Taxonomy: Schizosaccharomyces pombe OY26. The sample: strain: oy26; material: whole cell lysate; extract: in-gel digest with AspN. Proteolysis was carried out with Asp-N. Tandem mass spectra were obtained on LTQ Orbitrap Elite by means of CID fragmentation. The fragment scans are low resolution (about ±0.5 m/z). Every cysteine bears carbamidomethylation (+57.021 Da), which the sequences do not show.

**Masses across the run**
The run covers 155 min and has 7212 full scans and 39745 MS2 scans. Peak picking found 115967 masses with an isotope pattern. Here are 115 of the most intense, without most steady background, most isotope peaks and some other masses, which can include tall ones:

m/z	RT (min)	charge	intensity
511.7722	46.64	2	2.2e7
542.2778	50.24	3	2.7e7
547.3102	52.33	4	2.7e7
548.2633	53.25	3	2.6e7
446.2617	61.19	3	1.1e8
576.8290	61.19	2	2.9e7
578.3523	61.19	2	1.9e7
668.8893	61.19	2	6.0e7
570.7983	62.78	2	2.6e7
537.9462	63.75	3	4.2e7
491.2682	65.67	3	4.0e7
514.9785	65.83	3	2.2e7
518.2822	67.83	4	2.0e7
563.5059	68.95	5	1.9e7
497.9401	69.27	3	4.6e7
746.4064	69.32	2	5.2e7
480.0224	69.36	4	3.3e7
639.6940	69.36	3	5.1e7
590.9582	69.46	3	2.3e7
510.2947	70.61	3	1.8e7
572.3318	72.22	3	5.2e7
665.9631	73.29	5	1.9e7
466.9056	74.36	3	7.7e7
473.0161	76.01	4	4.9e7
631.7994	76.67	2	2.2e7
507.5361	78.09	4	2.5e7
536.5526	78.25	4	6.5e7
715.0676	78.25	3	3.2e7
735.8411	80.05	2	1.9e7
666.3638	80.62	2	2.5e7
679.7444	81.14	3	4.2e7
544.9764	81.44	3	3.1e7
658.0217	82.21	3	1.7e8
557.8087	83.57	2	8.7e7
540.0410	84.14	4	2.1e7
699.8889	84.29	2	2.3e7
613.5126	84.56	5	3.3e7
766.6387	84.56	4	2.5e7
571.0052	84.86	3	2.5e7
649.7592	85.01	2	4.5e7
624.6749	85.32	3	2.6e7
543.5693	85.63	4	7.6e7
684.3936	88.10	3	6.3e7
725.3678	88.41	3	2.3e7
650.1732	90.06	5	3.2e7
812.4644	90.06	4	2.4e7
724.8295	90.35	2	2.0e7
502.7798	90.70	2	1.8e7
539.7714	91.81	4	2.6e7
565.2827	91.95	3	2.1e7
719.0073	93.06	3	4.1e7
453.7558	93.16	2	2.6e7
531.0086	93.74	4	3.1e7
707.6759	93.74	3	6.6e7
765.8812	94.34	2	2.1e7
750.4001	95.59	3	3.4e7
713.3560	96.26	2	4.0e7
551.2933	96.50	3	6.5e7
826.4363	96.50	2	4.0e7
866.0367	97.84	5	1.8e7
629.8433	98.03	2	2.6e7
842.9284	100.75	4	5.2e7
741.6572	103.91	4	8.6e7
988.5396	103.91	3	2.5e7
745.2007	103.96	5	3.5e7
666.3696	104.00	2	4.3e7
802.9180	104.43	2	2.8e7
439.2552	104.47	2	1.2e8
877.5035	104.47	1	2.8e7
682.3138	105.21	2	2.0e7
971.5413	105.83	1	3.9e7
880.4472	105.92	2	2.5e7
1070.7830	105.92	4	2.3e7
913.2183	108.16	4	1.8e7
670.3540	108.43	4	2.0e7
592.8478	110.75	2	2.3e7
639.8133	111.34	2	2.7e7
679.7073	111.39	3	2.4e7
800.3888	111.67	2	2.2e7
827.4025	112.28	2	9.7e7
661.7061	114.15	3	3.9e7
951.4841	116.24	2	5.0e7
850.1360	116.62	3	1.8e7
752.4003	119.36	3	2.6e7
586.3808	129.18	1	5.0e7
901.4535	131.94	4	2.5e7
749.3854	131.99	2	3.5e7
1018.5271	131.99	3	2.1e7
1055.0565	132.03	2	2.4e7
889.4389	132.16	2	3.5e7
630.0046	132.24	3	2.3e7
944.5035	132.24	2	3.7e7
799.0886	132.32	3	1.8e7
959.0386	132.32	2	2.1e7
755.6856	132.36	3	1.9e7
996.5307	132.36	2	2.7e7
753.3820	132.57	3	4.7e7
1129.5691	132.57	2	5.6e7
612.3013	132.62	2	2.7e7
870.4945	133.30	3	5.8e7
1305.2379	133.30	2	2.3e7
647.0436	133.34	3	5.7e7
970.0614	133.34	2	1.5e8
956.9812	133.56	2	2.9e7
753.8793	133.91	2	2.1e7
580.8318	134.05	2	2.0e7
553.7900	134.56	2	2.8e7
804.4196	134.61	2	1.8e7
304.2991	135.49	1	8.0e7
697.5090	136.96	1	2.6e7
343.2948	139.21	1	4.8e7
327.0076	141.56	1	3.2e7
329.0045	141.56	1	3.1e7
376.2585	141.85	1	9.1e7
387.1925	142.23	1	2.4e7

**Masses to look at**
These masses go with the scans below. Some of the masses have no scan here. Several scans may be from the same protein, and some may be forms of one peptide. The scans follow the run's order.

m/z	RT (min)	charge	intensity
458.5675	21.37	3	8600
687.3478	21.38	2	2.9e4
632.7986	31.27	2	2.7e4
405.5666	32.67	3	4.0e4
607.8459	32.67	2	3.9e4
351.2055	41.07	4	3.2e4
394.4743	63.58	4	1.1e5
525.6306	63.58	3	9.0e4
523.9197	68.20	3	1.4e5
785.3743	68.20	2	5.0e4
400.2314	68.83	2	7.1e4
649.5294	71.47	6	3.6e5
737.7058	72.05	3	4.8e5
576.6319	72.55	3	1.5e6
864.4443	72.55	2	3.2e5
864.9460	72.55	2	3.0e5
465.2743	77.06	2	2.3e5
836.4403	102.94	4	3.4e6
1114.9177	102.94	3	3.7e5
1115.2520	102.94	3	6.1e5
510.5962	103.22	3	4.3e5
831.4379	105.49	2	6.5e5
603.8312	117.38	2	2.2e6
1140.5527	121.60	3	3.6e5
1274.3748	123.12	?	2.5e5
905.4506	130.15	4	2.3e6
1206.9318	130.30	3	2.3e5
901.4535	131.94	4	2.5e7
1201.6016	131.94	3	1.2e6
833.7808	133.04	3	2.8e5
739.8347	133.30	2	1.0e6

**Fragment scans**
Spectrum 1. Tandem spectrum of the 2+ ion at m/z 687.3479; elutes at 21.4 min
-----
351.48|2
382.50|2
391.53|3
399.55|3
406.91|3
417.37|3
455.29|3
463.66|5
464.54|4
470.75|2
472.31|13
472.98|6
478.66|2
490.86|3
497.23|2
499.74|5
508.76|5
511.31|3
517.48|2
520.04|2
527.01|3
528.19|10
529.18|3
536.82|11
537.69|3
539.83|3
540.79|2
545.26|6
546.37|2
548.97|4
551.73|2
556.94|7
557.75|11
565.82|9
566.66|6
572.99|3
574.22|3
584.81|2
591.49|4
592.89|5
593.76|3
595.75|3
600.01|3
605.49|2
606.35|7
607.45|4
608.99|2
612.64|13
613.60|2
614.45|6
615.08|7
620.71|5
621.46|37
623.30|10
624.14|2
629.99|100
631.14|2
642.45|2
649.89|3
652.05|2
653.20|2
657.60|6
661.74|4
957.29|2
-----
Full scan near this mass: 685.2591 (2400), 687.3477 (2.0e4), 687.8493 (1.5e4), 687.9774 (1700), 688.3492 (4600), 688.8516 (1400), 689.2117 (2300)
Suggested sequence: DGEEGGKRKRNQ, probability 0.99
Protein: Upstream activation factor subunit spp27 (spp27, O74503)
Annotation: 417.37: y3, 472.31: y8²⁺, 536.82: y9²⁺, 629.99: y11²⁺, 557.75: b10²⁺

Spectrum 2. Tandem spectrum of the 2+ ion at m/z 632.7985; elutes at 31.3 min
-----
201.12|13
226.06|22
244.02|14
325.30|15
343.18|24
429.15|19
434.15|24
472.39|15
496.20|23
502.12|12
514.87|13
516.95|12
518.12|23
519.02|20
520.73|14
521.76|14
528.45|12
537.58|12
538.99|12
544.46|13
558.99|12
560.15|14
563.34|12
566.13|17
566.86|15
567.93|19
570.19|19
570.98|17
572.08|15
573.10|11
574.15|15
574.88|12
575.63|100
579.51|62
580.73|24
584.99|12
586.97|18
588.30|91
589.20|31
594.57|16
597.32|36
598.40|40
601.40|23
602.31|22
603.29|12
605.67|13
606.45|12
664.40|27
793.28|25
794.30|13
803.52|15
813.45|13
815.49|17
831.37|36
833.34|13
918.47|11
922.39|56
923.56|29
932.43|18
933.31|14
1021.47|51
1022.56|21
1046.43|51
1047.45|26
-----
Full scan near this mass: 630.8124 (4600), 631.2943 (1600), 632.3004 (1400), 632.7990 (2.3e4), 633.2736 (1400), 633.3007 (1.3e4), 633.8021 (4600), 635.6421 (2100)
Suggested sequence: DKVEETESKEA, probability 0.99
Protein: CUE domain-containing protein 5 (SPBC16E9.02c, O14319)
Annotation: 434.15: y4, 563.34: y5, 664.40: y6, 793.28: y7, 922.39: y8, 1021.47: y9, 575.63: y10²⁺, 244.02: b2, 343.18: b3, 472.39: b4, 601.40: b5, 831.37: b7, 918.47: b8, 1046.43: b9, 588.30: b10²⁺, 201.12: y2-H2O, 226.06: b2-H2O, 325.30: b3-H2O, 813.45: b7-H2O, 794.30: y7 iso1, 923.56: y8 iso1, 1022.56: y9 iso1, 1047.45: b9 iso1

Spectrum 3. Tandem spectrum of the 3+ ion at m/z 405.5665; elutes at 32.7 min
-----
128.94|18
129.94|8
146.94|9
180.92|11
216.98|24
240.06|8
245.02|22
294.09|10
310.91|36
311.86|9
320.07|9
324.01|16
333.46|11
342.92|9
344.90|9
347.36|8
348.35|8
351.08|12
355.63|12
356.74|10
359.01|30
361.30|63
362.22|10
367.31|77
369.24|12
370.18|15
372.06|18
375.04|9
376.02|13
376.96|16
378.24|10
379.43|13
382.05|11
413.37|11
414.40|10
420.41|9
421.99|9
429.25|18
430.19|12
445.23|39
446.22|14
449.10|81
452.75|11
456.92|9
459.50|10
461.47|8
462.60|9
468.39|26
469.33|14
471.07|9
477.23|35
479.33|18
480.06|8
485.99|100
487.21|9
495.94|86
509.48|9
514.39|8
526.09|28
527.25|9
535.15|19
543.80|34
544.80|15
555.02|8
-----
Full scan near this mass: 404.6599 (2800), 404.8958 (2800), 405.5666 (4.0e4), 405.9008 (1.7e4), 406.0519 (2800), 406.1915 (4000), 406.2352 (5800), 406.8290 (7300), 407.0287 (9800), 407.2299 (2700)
Suggested sequence: DELRQKGLQK, probability 0.99
Protein: Hexokinase-2 (hxk2, P50521)
Annotation: 445.23: y4, 429.25: y7²⁺, 485.99: y8²⁺, 367.31: y9³⁺, 245.02: b2, 514.39: b4, 446.22: y4 iso1

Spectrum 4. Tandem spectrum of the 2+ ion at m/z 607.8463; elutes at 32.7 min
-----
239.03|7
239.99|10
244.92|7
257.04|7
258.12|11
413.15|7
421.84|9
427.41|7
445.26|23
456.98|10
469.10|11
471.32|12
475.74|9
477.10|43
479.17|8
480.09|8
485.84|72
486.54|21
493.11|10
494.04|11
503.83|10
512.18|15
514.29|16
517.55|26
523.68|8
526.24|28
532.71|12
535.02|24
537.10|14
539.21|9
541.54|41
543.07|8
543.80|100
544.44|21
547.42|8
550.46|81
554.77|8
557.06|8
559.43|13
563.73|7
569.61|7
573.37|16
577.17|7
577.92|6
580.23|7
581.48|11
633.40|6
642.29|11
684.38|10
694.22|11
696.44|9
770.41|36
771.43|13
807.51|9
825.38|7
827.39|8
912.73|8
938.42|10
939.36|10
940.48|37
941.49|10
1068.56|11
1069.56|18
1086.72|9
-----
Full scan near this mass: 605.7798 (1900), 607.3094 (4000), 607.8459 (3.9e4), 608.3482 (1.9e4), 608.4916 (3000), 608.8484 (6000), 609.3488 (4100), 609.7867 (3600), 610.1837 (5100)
The same neutral mass as scan 3, at another charge and at about the same time. Recurring here: scan 3's b2, b4, y4 and y8²⁺.
Suggested sequence: DELRQKGLQK, probability 0.99
Protein: Hexokinase-2 (hxk2, P50521)
Annotation: 445.26: y4, 573.37: y5, 485.84: y8²⁺, 550.46: y9²⁺, 244.92: b2, 514.29: b4, 642.29: b5, 770.41: b6, 827.39: b7, 940.48: b8, 1068.56: b9, 258.12: y2-NH3, 684.38: y6-NH3, 541.54: y9-H2O²⁺, 771.43: b6 iso1, 941.49: b8 iso1

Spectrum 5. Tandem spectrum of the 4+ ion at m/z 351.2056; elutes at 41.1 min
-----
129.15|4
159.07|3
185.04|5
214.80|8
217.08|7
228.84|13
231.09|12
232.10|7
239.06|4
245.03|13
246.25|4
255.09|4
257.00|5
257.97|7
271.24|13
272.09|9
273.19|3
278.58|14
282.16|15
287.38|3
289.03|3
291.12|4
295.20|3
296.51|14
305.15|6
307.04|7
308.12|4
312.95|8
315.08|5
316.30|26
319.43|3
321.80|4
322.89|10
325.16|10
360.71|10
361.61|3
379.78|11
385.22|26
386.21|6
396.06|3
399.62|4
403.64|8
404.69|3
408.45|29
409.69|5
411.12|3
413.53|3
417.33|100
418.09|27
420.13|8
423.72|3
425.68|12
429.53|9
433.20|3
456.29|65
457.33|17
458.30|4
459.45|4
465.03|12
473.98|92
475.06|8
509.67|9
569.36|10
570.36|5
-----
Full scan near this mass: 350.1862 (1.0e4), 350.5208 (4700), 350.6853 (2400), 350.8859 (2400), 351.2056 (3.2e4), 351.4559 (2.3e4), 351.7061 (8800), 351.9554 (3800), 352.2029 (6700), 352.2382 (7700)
Suggested sequence: DRLALIEKRCK, probability 0.99
Protein: Actin-related protein 4 (alp5, Q9P7X7)
Annotation: 360.71: y5²⁺, 417.33: y6²⁺, 473.98: y7²⁺, 509.67: y8²⁺, 385.22: b3, 456.29: b4, 228.84: b4²⁺, 569.36: b5, 386.21: b3 iso1, 457.33: b4 iso1, 570.36: b5 iso1

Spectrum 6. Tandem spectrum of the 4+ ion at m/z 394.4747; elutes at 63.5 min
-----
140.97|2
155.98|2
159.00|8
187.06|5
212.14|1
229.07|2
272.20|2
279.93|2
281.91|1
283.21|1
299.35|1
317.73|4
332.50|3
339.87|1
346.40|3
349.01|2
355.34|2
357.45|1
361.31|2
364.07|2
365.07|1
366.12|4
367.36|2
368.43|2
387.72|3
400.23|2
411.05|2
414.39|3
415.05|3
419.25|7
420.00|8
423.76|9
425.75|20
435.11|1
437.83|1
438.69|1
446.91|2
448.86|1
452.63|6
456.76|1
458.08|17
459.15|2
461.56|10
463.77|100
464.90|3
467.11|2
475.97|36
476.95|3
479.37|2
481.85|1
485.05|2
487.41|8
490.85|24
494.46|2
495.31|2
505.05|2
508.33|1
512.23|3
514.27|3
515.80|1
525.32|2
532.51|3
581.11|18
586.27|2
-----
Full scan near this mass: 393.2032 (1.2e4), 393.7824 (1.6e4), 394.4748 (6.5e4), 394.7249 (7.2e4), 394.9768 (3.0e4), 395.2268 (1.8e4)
Suggested sequence: DANNPLLGKVRQLH, probability 0.99
Protein: Endosomal protein P24B (emp24, Q9P7I9)
Annotation: 419.25: y7²⁺, 475.97: y8²⁺, 532.51: y9²⁺, 425.75: y11³⁺, 463.77: y12³⁺, 487.41: y13³⁺, 187.06: b2, 415.05: b4, 512.23: b5, 159.00: a2, 581.11: y10²⁺ or b11-H2O²⁺

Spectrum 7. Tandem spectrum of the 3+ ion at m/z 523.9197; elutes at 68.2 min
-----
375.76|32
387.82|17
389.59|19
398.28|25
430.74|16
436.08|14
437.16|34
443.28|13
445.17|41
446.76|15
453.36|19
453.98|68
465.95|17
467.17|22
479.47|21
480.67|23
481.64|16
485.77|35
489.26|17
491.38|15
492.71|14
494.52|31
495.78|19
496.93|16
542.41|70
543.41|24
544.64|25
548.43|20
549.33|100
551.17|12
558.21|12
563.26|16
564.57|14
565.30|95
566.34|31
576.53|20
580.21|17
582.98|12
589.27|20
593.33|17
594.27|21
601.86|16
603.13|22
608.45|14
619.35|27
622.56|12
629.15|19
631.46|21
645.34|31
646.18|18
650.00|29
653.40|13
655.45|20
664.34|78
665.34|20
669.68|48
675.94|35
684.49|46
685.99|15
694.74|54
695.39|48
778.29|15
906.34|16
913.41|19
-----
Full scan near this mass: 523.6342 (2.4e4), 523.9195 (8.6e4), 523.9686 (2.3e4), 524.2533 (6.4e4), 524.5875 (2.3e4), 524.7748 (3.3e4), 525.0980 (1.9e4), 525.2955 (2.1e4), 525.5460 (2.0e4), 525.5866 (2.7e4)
Suggested sequence: DSYHQFQVQRVY, probability 0.99
Protein: Actin-related protein 4 (alp5, Q9P7X7)
Annotation: 437.16: y3, 565.30: y4, 664.34: y5, 684.49: y10²⁺, 485.77: y11³⁺, 778.29: b6, 389.59: b6²⁺, 906.34: b7, 453.98: b7²⁺, 645.34: b10²⁺, 694.74: b11²⁺, 603.13: y9²⁺ or a5, 566.34: y4 iso1, 665.34: y5 iso1

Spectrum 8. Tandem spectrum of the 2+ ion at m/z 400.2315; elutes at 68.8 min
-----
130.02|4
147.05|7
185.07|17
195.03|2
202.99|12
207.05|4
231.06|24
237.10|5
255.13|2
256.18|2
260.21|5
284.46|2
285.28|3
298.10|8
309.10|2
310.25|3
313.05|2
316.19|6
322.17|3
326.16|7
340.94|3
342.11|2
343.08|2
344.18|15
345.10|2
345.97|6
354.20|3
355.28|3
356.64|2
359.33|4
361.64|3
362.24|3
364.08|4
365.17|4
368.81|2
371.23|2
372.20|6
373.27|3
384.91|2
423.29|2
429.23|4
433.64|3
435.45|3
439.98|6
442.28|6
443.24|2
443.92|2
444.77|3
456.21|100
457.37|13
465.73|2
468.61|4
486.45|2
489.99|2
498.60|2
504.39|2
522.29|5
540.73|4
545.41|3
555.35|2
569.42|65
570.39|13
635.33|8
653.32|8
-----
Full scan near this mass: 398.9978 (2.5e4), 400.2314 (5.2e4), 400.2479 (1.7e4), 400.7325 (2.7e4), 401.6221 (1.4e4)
Suggested sequence: DDLPVIK, probability 0.99
Protein: CUE domain-containing protein 5 (SPBC16E9.02c, O14319)
Annotation: 147.05: y1, 260.21: y2, 359.33: y3, 456.21: y4, 569.42: y5, 231.06: b2, 344.18: b3, 653.32: b6, 326.16: b3-H2O, 423.29: b4-H2O, 522.29: b5-H2O, 635.33: b6-H2O, 202.99: a2, 316.19: a3, 457.37: y4 iso1, 570.39: y5 iso1

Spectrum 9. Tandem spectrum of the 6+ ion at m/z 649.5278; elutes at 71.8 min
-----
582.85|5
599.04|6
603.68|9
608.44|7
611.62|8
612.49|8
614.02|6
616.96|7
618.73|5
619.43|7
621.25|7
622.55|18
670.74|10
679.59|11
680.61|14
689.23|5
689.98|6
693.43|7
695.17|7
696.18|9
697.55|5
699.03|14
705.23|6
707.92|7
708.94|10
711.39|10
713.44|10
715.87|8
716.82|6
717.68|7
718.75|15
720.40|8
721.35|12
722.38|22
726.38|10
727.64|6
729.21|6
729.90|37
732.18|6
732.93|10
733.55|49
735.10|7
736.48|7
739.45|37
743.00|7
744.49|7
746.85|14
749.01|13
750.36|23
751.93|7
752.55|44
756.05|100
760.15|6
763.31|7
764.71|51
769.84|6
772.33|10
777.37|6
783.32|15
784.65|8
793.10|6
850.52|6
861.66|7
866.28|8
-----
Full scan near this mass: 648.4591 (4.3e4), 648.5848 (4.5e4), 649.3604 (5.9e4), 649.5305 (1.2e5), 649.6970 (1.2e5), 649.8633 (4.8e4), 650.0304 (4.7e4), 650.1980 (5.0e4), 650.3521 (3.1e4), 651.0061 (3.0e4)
Suggested sequence: not identified

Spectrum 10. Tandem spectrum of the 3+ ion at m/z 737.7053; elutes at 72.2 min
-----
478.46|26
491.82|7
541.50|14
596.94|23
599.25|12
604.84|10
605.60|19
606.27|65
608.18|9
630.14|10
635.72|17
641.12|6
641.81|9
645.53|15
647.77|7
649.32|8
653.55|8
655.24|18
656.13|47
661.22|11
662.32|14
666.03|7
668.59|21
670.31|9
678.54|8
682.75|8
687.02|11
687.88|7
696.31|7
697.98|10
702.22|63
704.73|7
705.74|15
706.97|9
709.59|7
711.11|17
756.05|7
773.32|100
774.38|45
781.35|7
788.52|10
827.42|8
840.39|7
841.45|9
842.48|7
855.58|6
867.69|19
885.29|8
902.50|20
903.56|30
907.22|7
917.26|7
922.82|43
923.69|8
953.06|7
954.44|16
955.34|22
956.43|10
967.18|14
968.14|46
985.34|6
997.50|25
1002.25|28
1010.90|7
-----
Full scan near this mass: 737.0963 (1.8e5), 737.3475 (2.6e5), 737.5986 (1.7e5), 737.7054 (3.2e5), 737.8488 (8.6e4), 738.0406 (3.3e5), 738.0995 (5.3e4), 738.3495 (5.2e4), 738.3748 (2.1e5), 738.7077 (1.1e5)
Suggested sequence: DLPKQEEKELVEPPTAESTA, probability 0.90
Protein: Upstream activation factor subunit spp27 (spp27, O74503)
Annotation: 773.32: y8, 902.50: y9, 840.39: b7, 606.27: b10²⁺, 655.24: b11²⁺, 867.69: b15²⁺, 1010.90: b18²⁺, 774.38: y8 iso1

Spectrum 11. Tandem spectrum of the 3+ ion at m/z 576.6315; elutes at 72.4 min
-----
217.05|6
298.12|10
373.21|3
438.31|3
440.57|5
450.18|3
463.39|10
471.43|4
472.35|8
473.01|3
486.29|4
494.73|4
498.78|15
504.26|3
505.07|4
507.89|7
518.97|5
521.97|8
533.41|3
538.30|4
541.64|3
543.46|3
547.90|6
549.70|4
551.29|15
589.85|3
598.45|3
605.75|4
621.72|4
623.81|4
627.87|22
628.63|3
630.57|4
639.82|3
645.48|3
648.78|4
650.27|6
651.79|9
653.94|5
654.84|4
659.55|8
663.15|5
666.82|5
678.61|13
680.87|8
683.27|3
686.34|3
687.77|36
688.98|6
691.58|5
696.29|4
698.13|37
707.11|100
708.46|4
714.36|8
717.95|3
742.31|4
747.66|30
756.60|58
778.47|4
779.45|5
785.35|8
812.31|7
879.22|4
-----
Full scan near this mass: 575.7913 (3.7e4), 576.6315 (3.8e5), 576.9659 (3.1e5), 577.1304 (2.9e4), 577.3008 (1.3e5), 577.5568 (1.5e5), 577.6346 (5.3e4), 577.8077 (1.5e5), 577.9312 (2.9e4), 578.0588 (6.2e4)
Suggested sequence: DTVGTLVTRAYTSKES, probability 0.99
Protein: Hexokinase-2 (hxk2, P50521)
Annotation: 450.18: y4, 551.29: y5, 714.36: y6, 785.35: y7, 521.97: y9²⁺, 627.87: y11²⁺, 678.61: y12²⁺, 707.11: y13²⁺, 756.60: y14²⁺, 373.21: b4, 686.34: b7, 472.35: b9²⁺, 698.13: y13-H2O²⁺, 298.12: b3-H2O, 463.39: b9-H2O²⁺, 747.66: b14²⁺ or y14-H2O²⁺

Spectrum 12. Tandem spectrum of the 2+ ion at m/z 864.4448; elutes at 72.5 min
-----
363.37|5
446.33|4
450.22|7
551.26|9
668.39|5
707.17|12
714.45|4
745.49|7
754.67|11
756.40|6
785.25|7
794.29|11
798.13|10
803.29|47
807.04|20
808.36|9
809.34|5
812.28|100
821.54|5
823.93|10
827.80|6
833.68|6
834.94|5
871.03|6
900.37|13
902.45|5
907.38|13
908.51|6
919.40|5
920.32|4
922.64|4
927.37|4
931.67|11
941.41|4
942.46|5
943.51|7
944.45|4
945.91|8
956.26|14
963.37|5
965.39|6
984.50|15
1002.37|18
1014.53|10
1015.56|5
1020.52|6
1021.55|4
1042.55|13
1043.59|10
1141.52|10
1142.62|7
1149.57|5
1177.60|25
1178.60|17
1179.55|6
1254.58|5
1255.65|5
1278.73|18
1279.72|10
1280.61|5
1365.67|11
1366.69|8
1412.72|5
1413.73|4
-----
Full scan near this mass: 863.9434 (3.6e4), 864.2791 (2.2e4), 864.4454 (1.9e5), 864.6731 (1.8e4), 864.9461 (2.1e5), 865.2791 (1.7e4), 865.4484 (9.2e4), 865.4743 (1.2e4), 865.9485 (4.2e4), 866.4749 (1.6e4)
The same neutral mass as scan 11, at another charge and at about the same time. The peaks in common include that scan's y4, y5, y6, y7, y13²⁺ and y14²⁺.
Suggested sequence: DTVGTLVTRAYTSKES, probability 0.99
Protein: Hexokinase-2 (hxk2, P50521)
Annotation: 450.22: y4, 551.26: y5, 714.45: y6, 785.25: y7, 941.41: y8, 1042.55: y9, 1141.52: y10, 1254.58: y11, 1412.72: y13, 707.17: y13²⁺, 756.40: y14²⁺, 807.04: y15²⁺, 943.51: b9, 1014.53: b10, 1177.60: b11, 1278.73: b12, 1365.67: b13, 812.28: b15²⁺, 798.13: y15-H2O²⁺, 668.39: b7-H2O, 446.33: a5, 1149.57: a11, 944.45: b9 iso1, 1015.56: b10 iso1, 1043.59: y9 iso1, 1142.62: y10 iso1, 1178.60: b11 iso1, 1255.65: y11 iso1, 1279.72: b12 iso1, 1366.69: b13 iso1, 1413.73: y13 iso1

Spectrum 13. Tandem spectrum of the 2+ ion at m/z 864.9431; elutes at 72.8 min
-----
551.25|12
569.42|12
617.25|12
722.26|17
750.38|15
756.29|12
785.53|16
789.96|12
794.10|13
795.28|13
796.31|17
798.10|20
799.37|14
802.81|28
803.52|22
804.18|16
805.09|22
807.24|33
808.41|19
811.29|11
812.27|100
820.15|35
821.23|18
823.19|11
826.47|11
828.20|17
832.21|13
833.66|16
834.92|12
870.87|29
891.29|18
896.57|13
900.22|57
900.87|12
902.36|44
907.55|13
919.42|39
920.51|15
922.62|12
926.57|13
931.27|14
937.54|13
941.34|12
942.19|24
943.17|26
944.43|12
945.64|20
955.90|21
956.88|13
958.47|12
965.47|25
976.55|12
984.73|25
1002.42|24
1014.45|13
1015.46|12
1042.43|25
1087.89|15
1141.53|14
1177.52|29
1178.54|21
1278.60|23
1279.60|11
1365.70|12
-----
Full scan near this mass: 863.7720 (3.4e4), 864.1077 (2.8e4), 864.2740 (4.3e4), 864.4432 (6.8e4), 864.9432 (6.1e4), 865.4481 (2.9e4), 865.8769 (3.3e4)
Suggested sequence: DTVGTLVTRAYTSKES selected as M+1, probability 0.99
Protein: Hexokinase-2 (hxk2, P50521)
Annotation: 551.25: y5, 941.34: y8, 1042.43: y9, 1141.53: y10, 807.24: y15²⁺, 1014.45: b10, 1177.52: b11, 1278.60: b12, 1365.70: b13, 812.27: b15²⁺, 1178.54: b11 iso1, 1279.60: b12 iso1

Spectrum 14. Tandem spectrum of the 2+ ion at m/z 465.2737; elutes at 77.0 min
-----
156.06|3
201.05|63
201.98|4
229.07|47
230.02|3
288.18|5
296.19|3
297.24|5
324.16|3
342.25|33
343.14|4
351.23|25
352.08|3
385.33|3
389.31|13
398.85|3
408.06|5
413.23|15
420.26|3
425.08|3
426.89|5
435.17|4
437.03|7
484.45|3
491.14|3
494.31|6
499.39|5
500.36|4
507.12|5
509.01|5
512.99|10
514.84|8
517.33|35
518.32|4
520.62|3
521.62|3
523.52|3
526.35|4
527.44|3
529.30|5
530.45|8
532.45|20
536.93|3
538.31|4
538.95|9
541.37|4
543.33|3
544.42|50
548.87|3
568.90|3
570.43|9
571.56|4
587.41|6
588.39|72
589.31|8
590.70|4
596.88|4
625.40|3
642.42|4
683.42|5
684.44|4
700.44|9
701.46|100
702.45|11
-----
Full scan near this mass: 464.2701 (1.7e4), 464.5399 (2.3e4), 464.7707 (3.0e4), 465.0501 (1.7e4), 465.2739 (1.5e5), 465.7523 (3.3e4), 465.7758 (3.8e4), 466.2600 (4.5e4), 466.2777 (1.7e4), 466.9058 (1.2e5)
Suggested sequence: DILAQTLR, probability 0.99
Protein: Actin-related protein 4 (alp5, Q9P7X7)
Annotation: 288.18: y2, 389.31: y3, 517.33: y4, 588.39: y5, 701.46: y6, 351.23: y6²⁺, 229.07: b2, 342.25: b3, 413.23: b4, 541.37: b5, 642.42: b6, 499.39: y4-H2O, 570.43: y5-H2O, 683.42: y6-H2O, 324.16: b3-H2O, 625.40: b6-NH3, 201.05: a2, 518.32: y4 iso1, 571.56: y5-H2O iso1, 589.31: y5 iso1, 702.45: y6 iso1

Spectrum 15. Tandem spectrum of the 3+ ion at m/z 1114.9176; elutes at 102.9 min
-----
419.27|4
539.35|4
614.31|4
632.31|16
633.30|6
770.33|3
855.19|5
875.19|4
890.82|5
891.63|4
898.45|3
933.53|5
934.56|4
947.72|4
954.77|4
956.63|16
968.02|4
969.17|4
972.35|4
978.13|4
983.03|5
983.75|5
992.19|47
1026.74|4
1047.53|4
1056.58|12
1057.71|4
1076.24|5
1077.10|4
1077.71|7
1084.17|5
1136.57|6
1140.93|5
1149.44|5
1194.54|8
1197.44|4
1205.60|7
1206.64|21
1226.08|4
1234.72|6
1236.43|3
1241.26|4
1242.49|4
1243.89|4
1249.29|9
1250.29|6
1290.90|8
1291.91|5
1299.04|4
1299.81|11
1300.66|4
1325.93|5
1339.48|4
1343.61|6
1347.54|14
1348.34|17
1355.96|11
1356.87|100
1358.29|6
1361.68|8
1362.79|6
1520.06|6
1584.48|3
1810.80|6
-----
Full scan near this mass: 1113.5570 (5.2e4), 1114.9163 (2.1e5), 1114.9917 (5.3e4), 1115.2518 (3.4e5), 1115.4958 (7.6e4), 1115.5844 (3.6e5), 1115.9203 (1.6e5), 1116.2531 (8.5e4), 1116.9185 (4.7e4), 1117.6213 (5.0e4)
Suggested sequence: DELRQKGLQKNGEVLAMAPAFISTLPTGAETG, probability 0.90
Protein: Hexokinase-2 (hxk2, P50521)
Annotation: 632.31: y7, 933.53: y10, 1361.68: y14, 770.33: b6, 855.19: b15²⁺, 1205.60: b22²⁺, 1249.29: b23²⁺, 1299.81: b24²⁺, 1355.96: b25²⁺, 1056.58: b30³⁺, 1343.61: y14-H2O, 1290.90: b24-H2O²⁺, 1347.54: b25-H2O²⁺, 633.30: y7 iso1, 934.56: y10 iso1, 1362.79: y14 iso1

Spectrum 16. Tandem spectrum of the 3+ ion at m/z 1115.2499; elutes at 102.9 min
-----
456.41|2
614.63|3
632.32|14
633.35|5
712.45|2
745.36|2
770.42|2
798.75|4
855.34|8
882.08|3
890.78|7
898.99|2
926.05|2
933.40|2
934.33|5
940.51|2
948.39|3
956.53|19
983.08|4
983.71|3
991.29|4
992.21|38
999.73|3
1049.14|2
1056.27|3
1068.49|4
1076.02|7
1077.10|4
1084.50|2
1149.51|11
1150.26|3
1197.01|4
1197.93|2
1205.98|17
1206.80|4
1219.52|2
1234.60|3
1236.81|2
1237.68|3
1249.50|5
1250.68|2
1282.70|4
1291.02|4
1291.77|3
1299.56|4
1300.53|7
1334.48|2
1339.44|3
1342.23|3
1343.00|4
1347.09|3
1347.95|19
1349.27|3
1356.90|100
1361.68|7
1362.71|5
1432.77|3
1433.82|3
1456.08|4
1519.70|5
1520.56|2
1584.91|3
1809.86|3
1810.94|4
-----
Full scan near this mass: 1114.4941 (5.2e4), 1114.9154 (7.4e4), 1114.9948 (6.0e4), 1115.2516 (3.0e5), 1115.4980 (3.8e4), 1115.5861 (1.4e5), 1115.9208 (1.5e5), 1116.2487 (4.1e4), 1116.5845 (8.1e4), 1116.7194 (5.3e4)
Against scan 15, this peptide measures about 1.00 Da heavier. Recurring here: scan 15's b6, b22²⁺, y7, y10 and y14.
Suggested sequence: DELRQKGLQKN(+0.98)GEVLAMAPAFISTLPTGAETG, probability 0.60
Protein: Hexokinase-2 (hxk2, P50521), if the peptide is right
Annotation: 632.32: y7, 745.36: y8, 933.40: y10, 1361.68: y14, 1432.77: y15, 770.42: b6, 940.51: b8, 1068.49: b9, 956.53: b17²⁺, 992.21: b18²⁺, 1076.02: b20²⁺, 1149.51: b21²⁺, 1205.98: b22²⁺, 1356.90: b25²⁺, 1456.08: b27²⁺, 1347.95: b25-H2O²⁺, 633.35: y7 iso1, 1362.71: y14 iso1, 1433.82: y15 iso1

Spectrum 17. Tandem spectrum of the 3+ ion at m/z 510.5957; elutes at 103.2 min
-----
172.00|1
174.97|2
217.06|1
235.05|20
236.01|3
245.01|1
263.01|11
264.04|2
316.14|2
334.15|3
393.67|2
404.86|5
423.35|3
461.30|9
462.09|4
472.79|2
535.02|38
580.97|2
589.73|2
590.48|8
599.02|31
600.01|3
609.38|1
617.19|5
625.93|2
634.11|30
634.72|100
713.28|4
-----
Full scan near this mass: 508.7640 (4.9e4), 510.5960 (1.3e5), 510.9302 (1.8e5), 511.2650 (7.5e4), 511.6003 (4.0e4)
Suggested sequence: DFAQFLTEGFKAR, probability 0.99
Protein: Hexokinase-2 (hxk2, P50521)
Annotation: 404.86: y7²⁺, 461.30: y8²⁺, 535.02: y9²⁺, 599.02: y10²⁺, 634.72: y11²⁺, 423.35: y11³⁺, 263.01: b2, 334.15: b3, 235.05: a2

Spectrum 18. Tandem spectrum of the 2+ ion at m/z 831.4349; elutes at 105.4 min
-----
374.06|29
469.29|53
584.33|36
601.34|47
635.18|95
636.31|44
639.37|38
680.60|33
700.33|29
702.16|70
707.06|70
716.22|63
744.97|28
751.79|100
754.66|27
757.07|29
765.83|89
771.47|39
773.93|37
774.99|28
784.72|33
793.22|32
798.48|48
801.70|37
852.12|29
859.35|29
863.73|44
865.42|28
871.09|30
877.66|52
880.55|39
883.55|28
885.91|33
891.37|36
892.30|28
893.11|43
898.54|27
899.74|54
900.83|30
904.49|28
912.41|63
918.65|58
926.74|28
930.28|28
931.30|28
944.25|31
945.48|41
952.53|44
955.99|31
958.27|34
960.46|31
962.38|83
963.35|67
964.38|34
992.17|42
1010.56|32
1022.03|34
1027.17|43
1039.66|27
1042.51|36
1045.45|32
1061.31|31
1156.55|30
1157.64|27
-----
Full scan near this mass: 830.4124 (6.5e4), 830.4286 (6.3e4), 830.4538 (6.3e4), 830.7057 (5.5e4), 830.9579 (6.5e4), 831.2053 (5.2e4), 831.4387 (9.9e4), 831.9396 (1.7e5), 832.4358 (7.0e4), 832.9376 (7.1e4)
Suggested sequence: (+42.01)-MEANFQQAVKKLVN, probability 0.99
Protein: Hexokinase-2 (hxk2, P50521)
Annotation: 601.34: y5, 700.33: y6, 771.47: y7, 680.60: y12²⁺, 744.97: y13²⁺, 374.06: b3, 635.18: b5, 891.37: b7, 962.38: b8, 636.31: b5 iso1

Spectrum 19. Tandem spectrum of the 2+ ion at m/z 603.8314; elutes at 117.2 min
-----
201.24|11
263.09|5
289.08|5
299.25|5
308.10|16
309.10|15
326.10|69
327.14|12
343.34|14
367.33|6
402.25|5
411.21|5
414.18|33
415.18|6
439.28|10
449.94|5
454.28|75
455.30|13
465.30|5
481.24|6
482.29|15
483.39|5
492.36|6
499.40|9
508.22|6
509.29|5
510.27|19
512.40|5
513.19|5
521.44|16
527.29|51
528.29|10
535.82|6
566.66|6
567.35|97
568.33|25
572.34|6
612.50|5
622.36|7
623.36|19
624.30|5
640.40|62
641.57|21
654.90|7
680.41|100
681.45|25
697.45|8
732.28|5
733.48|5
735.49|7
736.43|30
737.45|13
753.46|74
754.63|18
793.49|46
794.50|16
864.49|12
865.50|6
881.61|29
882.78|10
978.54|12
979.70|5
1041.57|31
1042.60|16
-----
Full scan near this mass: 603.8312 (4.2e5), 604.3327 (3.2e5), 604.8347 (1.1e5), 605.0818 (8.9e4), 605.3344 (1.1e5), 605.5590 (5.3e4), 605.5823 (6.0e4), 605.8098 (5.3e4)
Suggested sequence: DLNALILKCF, probability 0.99
Protein: Upstream activation factor subunit spp27 (spp27, O74503)
Annotation: 326.10: y2, 454.28: y3, 567.35: y4, 680.41: y5, 793.49: y6, 864.49: y7, 978.54: y8, 343.34: b3, 414.18: b4, 527.29: b5, 640.40: b6, 753.46: b7, 881.61: b8, 1041.57: b9, 521.44: b9²⁺, 308.10: y2-H2O, 510.27: b5-NH3, 622.36: b6-H2O, 623.36: b6-NH3, 735.49: b7-H2O, 736.43: b7-NH3, 201.24: a2, 612.50: a6, 415.18: b4 iso1, 455.30: y3 iso1, 528.29: b5 iso1, 568.33: y4 iso1, 624.30: b6-NH3 iso1, 641.57: b6 iso1, 681.45: y5 iso1, 737.45: b7-NH3 iso1, 754.63: b7 iso1, 794.50: y6 iso1, 865.50: y7 iso1, 882.78: b8 iso1, 979.70: y8 iso1, 1042.60: b9 iso1

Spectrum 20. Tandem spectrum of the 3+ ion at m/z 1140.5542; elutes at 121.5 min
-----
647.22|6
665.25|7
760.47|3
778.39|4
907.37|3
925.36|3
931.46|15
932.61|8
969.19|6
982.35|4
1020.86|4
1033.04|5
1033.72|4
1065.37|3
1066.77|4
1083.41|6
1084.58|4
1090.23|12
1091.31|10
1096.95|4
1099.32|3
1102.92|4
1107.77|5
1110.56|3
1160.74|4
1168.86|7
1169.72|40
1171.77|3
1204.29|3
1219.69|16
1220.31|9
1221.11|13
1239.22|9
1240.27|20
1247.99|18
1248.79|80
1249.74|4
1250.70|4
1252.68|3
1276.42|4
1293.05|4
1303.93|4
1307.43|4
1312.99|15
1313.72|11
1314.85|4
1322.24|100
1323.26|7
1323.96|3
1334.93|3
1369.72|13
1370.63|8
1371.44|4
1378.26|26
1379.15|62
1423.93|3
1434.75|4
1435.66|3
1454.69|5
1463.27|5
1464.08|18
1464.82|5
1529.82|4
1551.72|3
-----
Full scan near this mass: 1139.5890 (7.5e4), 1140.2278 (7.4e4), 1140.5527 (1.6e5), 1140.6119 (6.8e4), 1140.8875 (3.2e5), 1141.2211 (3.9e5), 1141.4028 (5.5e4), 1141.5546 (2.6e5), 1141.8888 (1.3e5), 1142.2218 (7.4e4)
Suggested sequence: DTFMGIIFGTGTNGAYVEQMNQIPKLAGKCTG, probability 0.90
Protein: Hexokinase-2 (hxk2, P50521)
Annotation: 931.46: y9, 969.19: y17²⁺, 1033.04: y19²⁺, 1090.23: y20²⁺, 1219.69: y23²⁺, 1247.99: y24²⁺, 1378.26: y26²⁺, 1434.75: y27²⁺, 1463.27: y28²⁺, 665.25: b6, 778.39: b7, 925.36: b8, 982.35: b9, 1083.41: b10, 1239.22: y24-H2O²⁺, 647.22: b6-H2O, 907.37: b8-H2O, 1312.99: y25-H2O²⁺ or y25-NH3²⁺, 932.61: y9 iso1, 1084.58: b10 iso1

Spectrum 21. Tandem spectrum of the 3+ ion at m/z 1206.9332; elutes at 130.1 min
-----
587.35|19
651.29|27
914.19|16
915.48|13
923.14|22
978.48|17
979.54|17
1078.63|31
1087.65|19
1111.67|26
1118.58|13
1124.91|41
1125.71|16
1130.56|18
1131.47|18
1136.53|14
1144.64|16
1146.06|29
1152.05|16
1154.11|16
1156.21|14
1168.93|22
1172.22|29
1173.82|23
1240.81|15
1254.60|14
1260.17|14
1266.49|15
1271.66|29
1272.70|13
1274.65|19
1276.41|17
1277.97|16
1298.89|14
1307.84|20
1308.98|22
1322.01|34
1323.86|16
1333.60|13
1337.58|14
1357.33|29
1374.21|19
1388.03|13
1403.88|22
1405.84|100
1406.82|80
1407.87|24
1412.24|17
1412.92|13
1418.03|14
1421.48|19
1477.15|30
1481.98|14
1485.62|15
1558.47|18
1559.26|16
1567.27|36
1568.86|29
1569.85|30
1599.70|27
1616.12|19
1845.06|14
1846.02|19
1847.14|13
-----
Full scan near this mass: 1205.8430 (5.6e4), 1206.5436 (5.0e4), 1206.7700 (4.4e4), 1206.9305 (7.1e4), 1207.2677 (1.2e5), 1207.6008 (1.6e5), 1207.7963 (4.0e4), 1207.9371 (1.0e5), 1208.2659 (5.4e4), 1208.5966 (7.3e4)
Suggested sequence: (+42.01)-M(+15.99)EANFQQAVKKLVNDFEYPTESLREAVKEF, probability 0.90
Protein: Hexokinase-2 (hxk2, P50521)
Annotation: 1078.63: y9, 1405.84: y12, 1568.86: y13, 1845.06: y15, 923.14: y15²⁺, 1558.47: y26²⁺, 651.29: b5, 978.48: b8, 1333.60: b11, 1156.21: b19²⁺, 1406.82: y12 iso1, 1569.85: y13 iso1, 1846.02: y15 iso1

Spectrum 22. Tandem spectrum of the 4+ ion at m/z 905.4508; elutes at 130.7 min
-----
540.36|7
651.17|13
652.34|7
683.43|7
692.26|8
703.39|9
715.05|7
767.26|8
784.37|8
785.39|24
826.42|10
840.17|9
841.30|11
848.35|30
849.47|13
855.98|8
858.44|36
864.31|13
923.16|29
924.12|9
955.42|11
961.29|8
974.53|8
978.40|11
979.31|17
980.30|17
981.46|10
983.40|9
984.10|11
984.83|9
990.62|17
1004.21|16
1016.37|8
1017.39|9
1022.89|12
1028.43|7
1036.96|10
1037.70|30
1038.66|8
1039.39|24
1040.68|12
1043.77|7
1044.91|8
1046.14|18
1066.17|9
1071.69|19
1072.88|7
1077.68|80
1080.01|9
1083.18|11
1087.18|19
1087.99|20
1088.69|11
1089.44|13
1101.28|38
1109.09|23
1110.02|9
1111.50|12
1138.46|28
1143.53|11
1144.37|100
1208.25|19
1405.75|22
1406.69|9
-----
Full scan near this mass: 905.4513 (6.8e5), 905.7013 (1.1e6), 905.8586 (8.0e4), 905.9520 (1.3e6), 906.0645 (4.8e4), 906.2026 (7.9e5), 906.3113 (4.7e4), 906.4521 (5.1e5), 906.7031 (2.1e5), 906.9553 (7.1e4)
The same neutral mass as scan 21, at another charge. Recurring here: that scan's b5, b8, y12 and y15²⁺.
Suggested sequence: (+42.01)-M(+15.99)EANFQQAVKKLVNDFEYPTESLREAVKEF, probability 0.99
Protein: Hexokinase-2 (hxk2, P50521)
Annotation: 1405.75: y12, 703.39: y12²⁺, 923.16: y15²⁺, 1037.70: y17²⁺, 692.26: y17³⁺, 1087.18: y18²⁺, 1143.53: y19²⁺, 1039.39: y26³⁺, 1101.28: y28³⁺, 651.17: b5, 978.40: b8, 974.53: y8-NH3, 1028.43: y17-H2O²⁺, 961.29: b8-NH3 or b16²⁺, 1077.68: y27³⁺ or b9, 652.34: b5 iso1, 1406.69: y12 iso1

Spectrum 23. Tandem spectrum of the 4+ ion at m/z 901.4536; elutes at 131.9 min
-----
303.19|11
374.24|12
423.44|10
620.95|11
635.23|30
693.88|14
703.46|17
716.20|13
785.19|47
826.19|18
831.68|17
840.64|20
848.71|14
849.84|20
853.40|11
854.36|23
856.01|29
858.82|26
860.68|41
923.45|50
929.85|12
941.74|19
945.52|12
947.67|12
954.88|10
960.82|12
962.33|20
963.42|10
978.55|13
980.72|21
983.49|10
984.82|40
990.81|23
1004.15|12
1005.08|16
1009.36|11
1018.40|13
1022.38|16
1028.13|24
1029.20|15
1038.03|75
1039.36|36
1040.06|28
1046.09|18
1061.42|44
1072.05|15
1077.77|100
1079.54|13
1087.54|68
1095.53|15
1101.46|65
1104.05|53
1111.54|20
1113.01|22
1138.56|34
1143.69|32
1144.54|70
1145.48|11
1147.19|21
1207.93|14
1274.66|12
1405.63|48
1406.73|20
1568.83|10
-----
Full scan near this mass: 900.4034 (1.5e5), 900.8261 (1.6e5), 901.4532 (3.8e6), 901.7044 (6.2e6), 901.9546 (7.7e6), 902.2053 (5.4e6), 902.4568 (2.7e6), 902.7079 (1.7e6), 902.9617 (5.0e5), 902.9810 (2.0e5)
Against scan 22, the neutral mass is about 15.99 Da lighter. The peaks in common include scan 22's y12, y12²⁺, y15²⁺, y19²⁺ and y26³⁺. Moved by the same mass: scan 22's b5 to 635.23, b8 to 962.33.
Suggested sequence: (+42.01)-MEANFQQAVKKLVNDFEYPTESLREAVKEF, probability 0.99
Protein: Hexokinase-2 (hxk2, P50521)
Annotation: 1405.63: y12, 703.46: y12²⁺, 1568.83: y13, 785.19: y13²⁺, 923.45: y15²⁺, 980.72: y16²⁺, 1143.69: y19²⁺, 947.67: y24³⁺, 1039.36: y26³⁺, 303.19: b2, 374.24: b3, 635.23: b5, 962.33: b8, 1061.42: b9, 716.20: b12²⁺, 1018.40: b17²⁺, 1028.13: b26³⁺, 963.42: b8 iso1, 1406.73: y12 iso1

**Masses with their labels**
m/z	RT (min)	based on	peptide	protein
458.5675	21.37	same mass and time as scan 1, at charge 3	DGEEGGKRKRNQ	spp27
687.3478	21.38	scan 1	DGEEGGKRKRNQ	spp27
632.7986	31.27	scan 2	DKVEETESKEA	SPBC16E9.02c
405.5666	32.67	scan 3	DELRQKGLQK	hxk2
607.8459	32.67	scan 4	DELRQKGLQK	hxk2
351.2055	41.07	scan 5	DRLALIEKRCK	alp5
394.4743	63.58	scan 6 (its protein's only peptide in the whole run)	DANNPLLGKVRQLH	emp24 (rests on one peptide)
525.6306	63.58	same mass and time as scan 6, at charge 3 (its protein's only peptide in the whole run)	DANNPLLGKVRQLH	emp24 (rests on one peptide)
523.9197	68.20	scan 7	DSYHQFQVQRVY	alp5
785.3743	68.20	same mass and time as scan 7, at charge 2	DSYHQFQVQRVY	alp5
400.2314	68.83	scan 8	DDLPVIK	SPBC16E9.02c
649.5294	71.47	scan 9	unassigned	-
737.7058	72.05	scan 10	DLPKQEEKELVEPPTAESTA	spp27
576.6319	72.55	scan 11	DTVGTLVTRAYTSKES	hxk2
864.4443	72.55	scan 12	DTVGTLVTRAYTSKES	hxk2
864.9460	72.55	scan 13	DTVGTLVTRAYTSKES selected as M+1	hxk2
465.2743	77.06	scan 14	DILAQTLR	alp5
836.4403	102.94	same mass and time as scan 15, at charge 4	DELRQKGLQKNGEVLAMAPAFISTLPTGAETG	hxk2
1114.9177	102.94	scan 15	DELRQKGLQKNGEVLAMAPAFISTLPTGAETG	hxk2
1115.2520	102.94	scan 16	DELRQKGLQKN(+0.98)GEVLAMAPAFISTLPTGAETG (uncertain)	hxk2, if the peptide is right
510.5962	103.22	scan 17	DFAQFLTEGFKAR	hxk2
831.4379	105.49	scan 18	(+42.01)-MEANFQQAVKKLVN	hxk2
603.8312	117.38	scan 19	DLNALILKCF	spp27
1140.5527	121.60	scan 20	DTFMGIIFGTGTNGAYVEQMNQIPKLAGKCTG	hxk2
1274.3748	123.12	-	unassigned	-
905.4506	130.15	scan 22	(+42.01)-M(+15.99)EANFQQAVKKLVNDFEYPTESLREAVKEF	hxk2
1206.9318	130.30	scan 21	(+42.01)-M(+15.99)EANFQQAVKKLVNDFEYPTESLREAVKEF	hxk2
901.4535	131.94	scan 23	(+42.01)-MEANFQQAVKKLVNDFEYPTESLREAVKEF	hxk2
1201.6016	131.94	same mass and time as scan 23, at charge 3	(+42.01)-MEANFQQAVKKLVNDFEYPTESLREAVKEF	hxk2
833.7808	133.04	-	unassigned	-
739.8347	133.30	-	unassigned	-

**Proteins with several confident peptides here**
- Scans 1, 10 and 19: 3 peptides of Upstream activation factor subunit spp27 (spp27, O74503). These scans cover residues 43-52, 99-110 and 214-233 of its 233 residues.
- Scans 2 and 8: 2 peptides of CUE domain-containing protein 5 (SPBC16E9.02c, O14319). These scans cover residues 143-149 and 482-492 of its 569 residues.
- Scans 3, 4, 11, 12, 13, 15, 17, 18, 20, 21, 22 and 23: 7 peptides of Hexokinase-2 (hxk2, P50521). These scans cover residues 1-62, 173-185 and 197-244 of its 455 residues. Scan 16 may belong here too.
- Scans 5, 7 and 14: 3 peptides of Actin-related protein 4 (alp5, Q9P7X7). These scans cover residues 185-192, 227-238 and 423-433 of its 433 residues.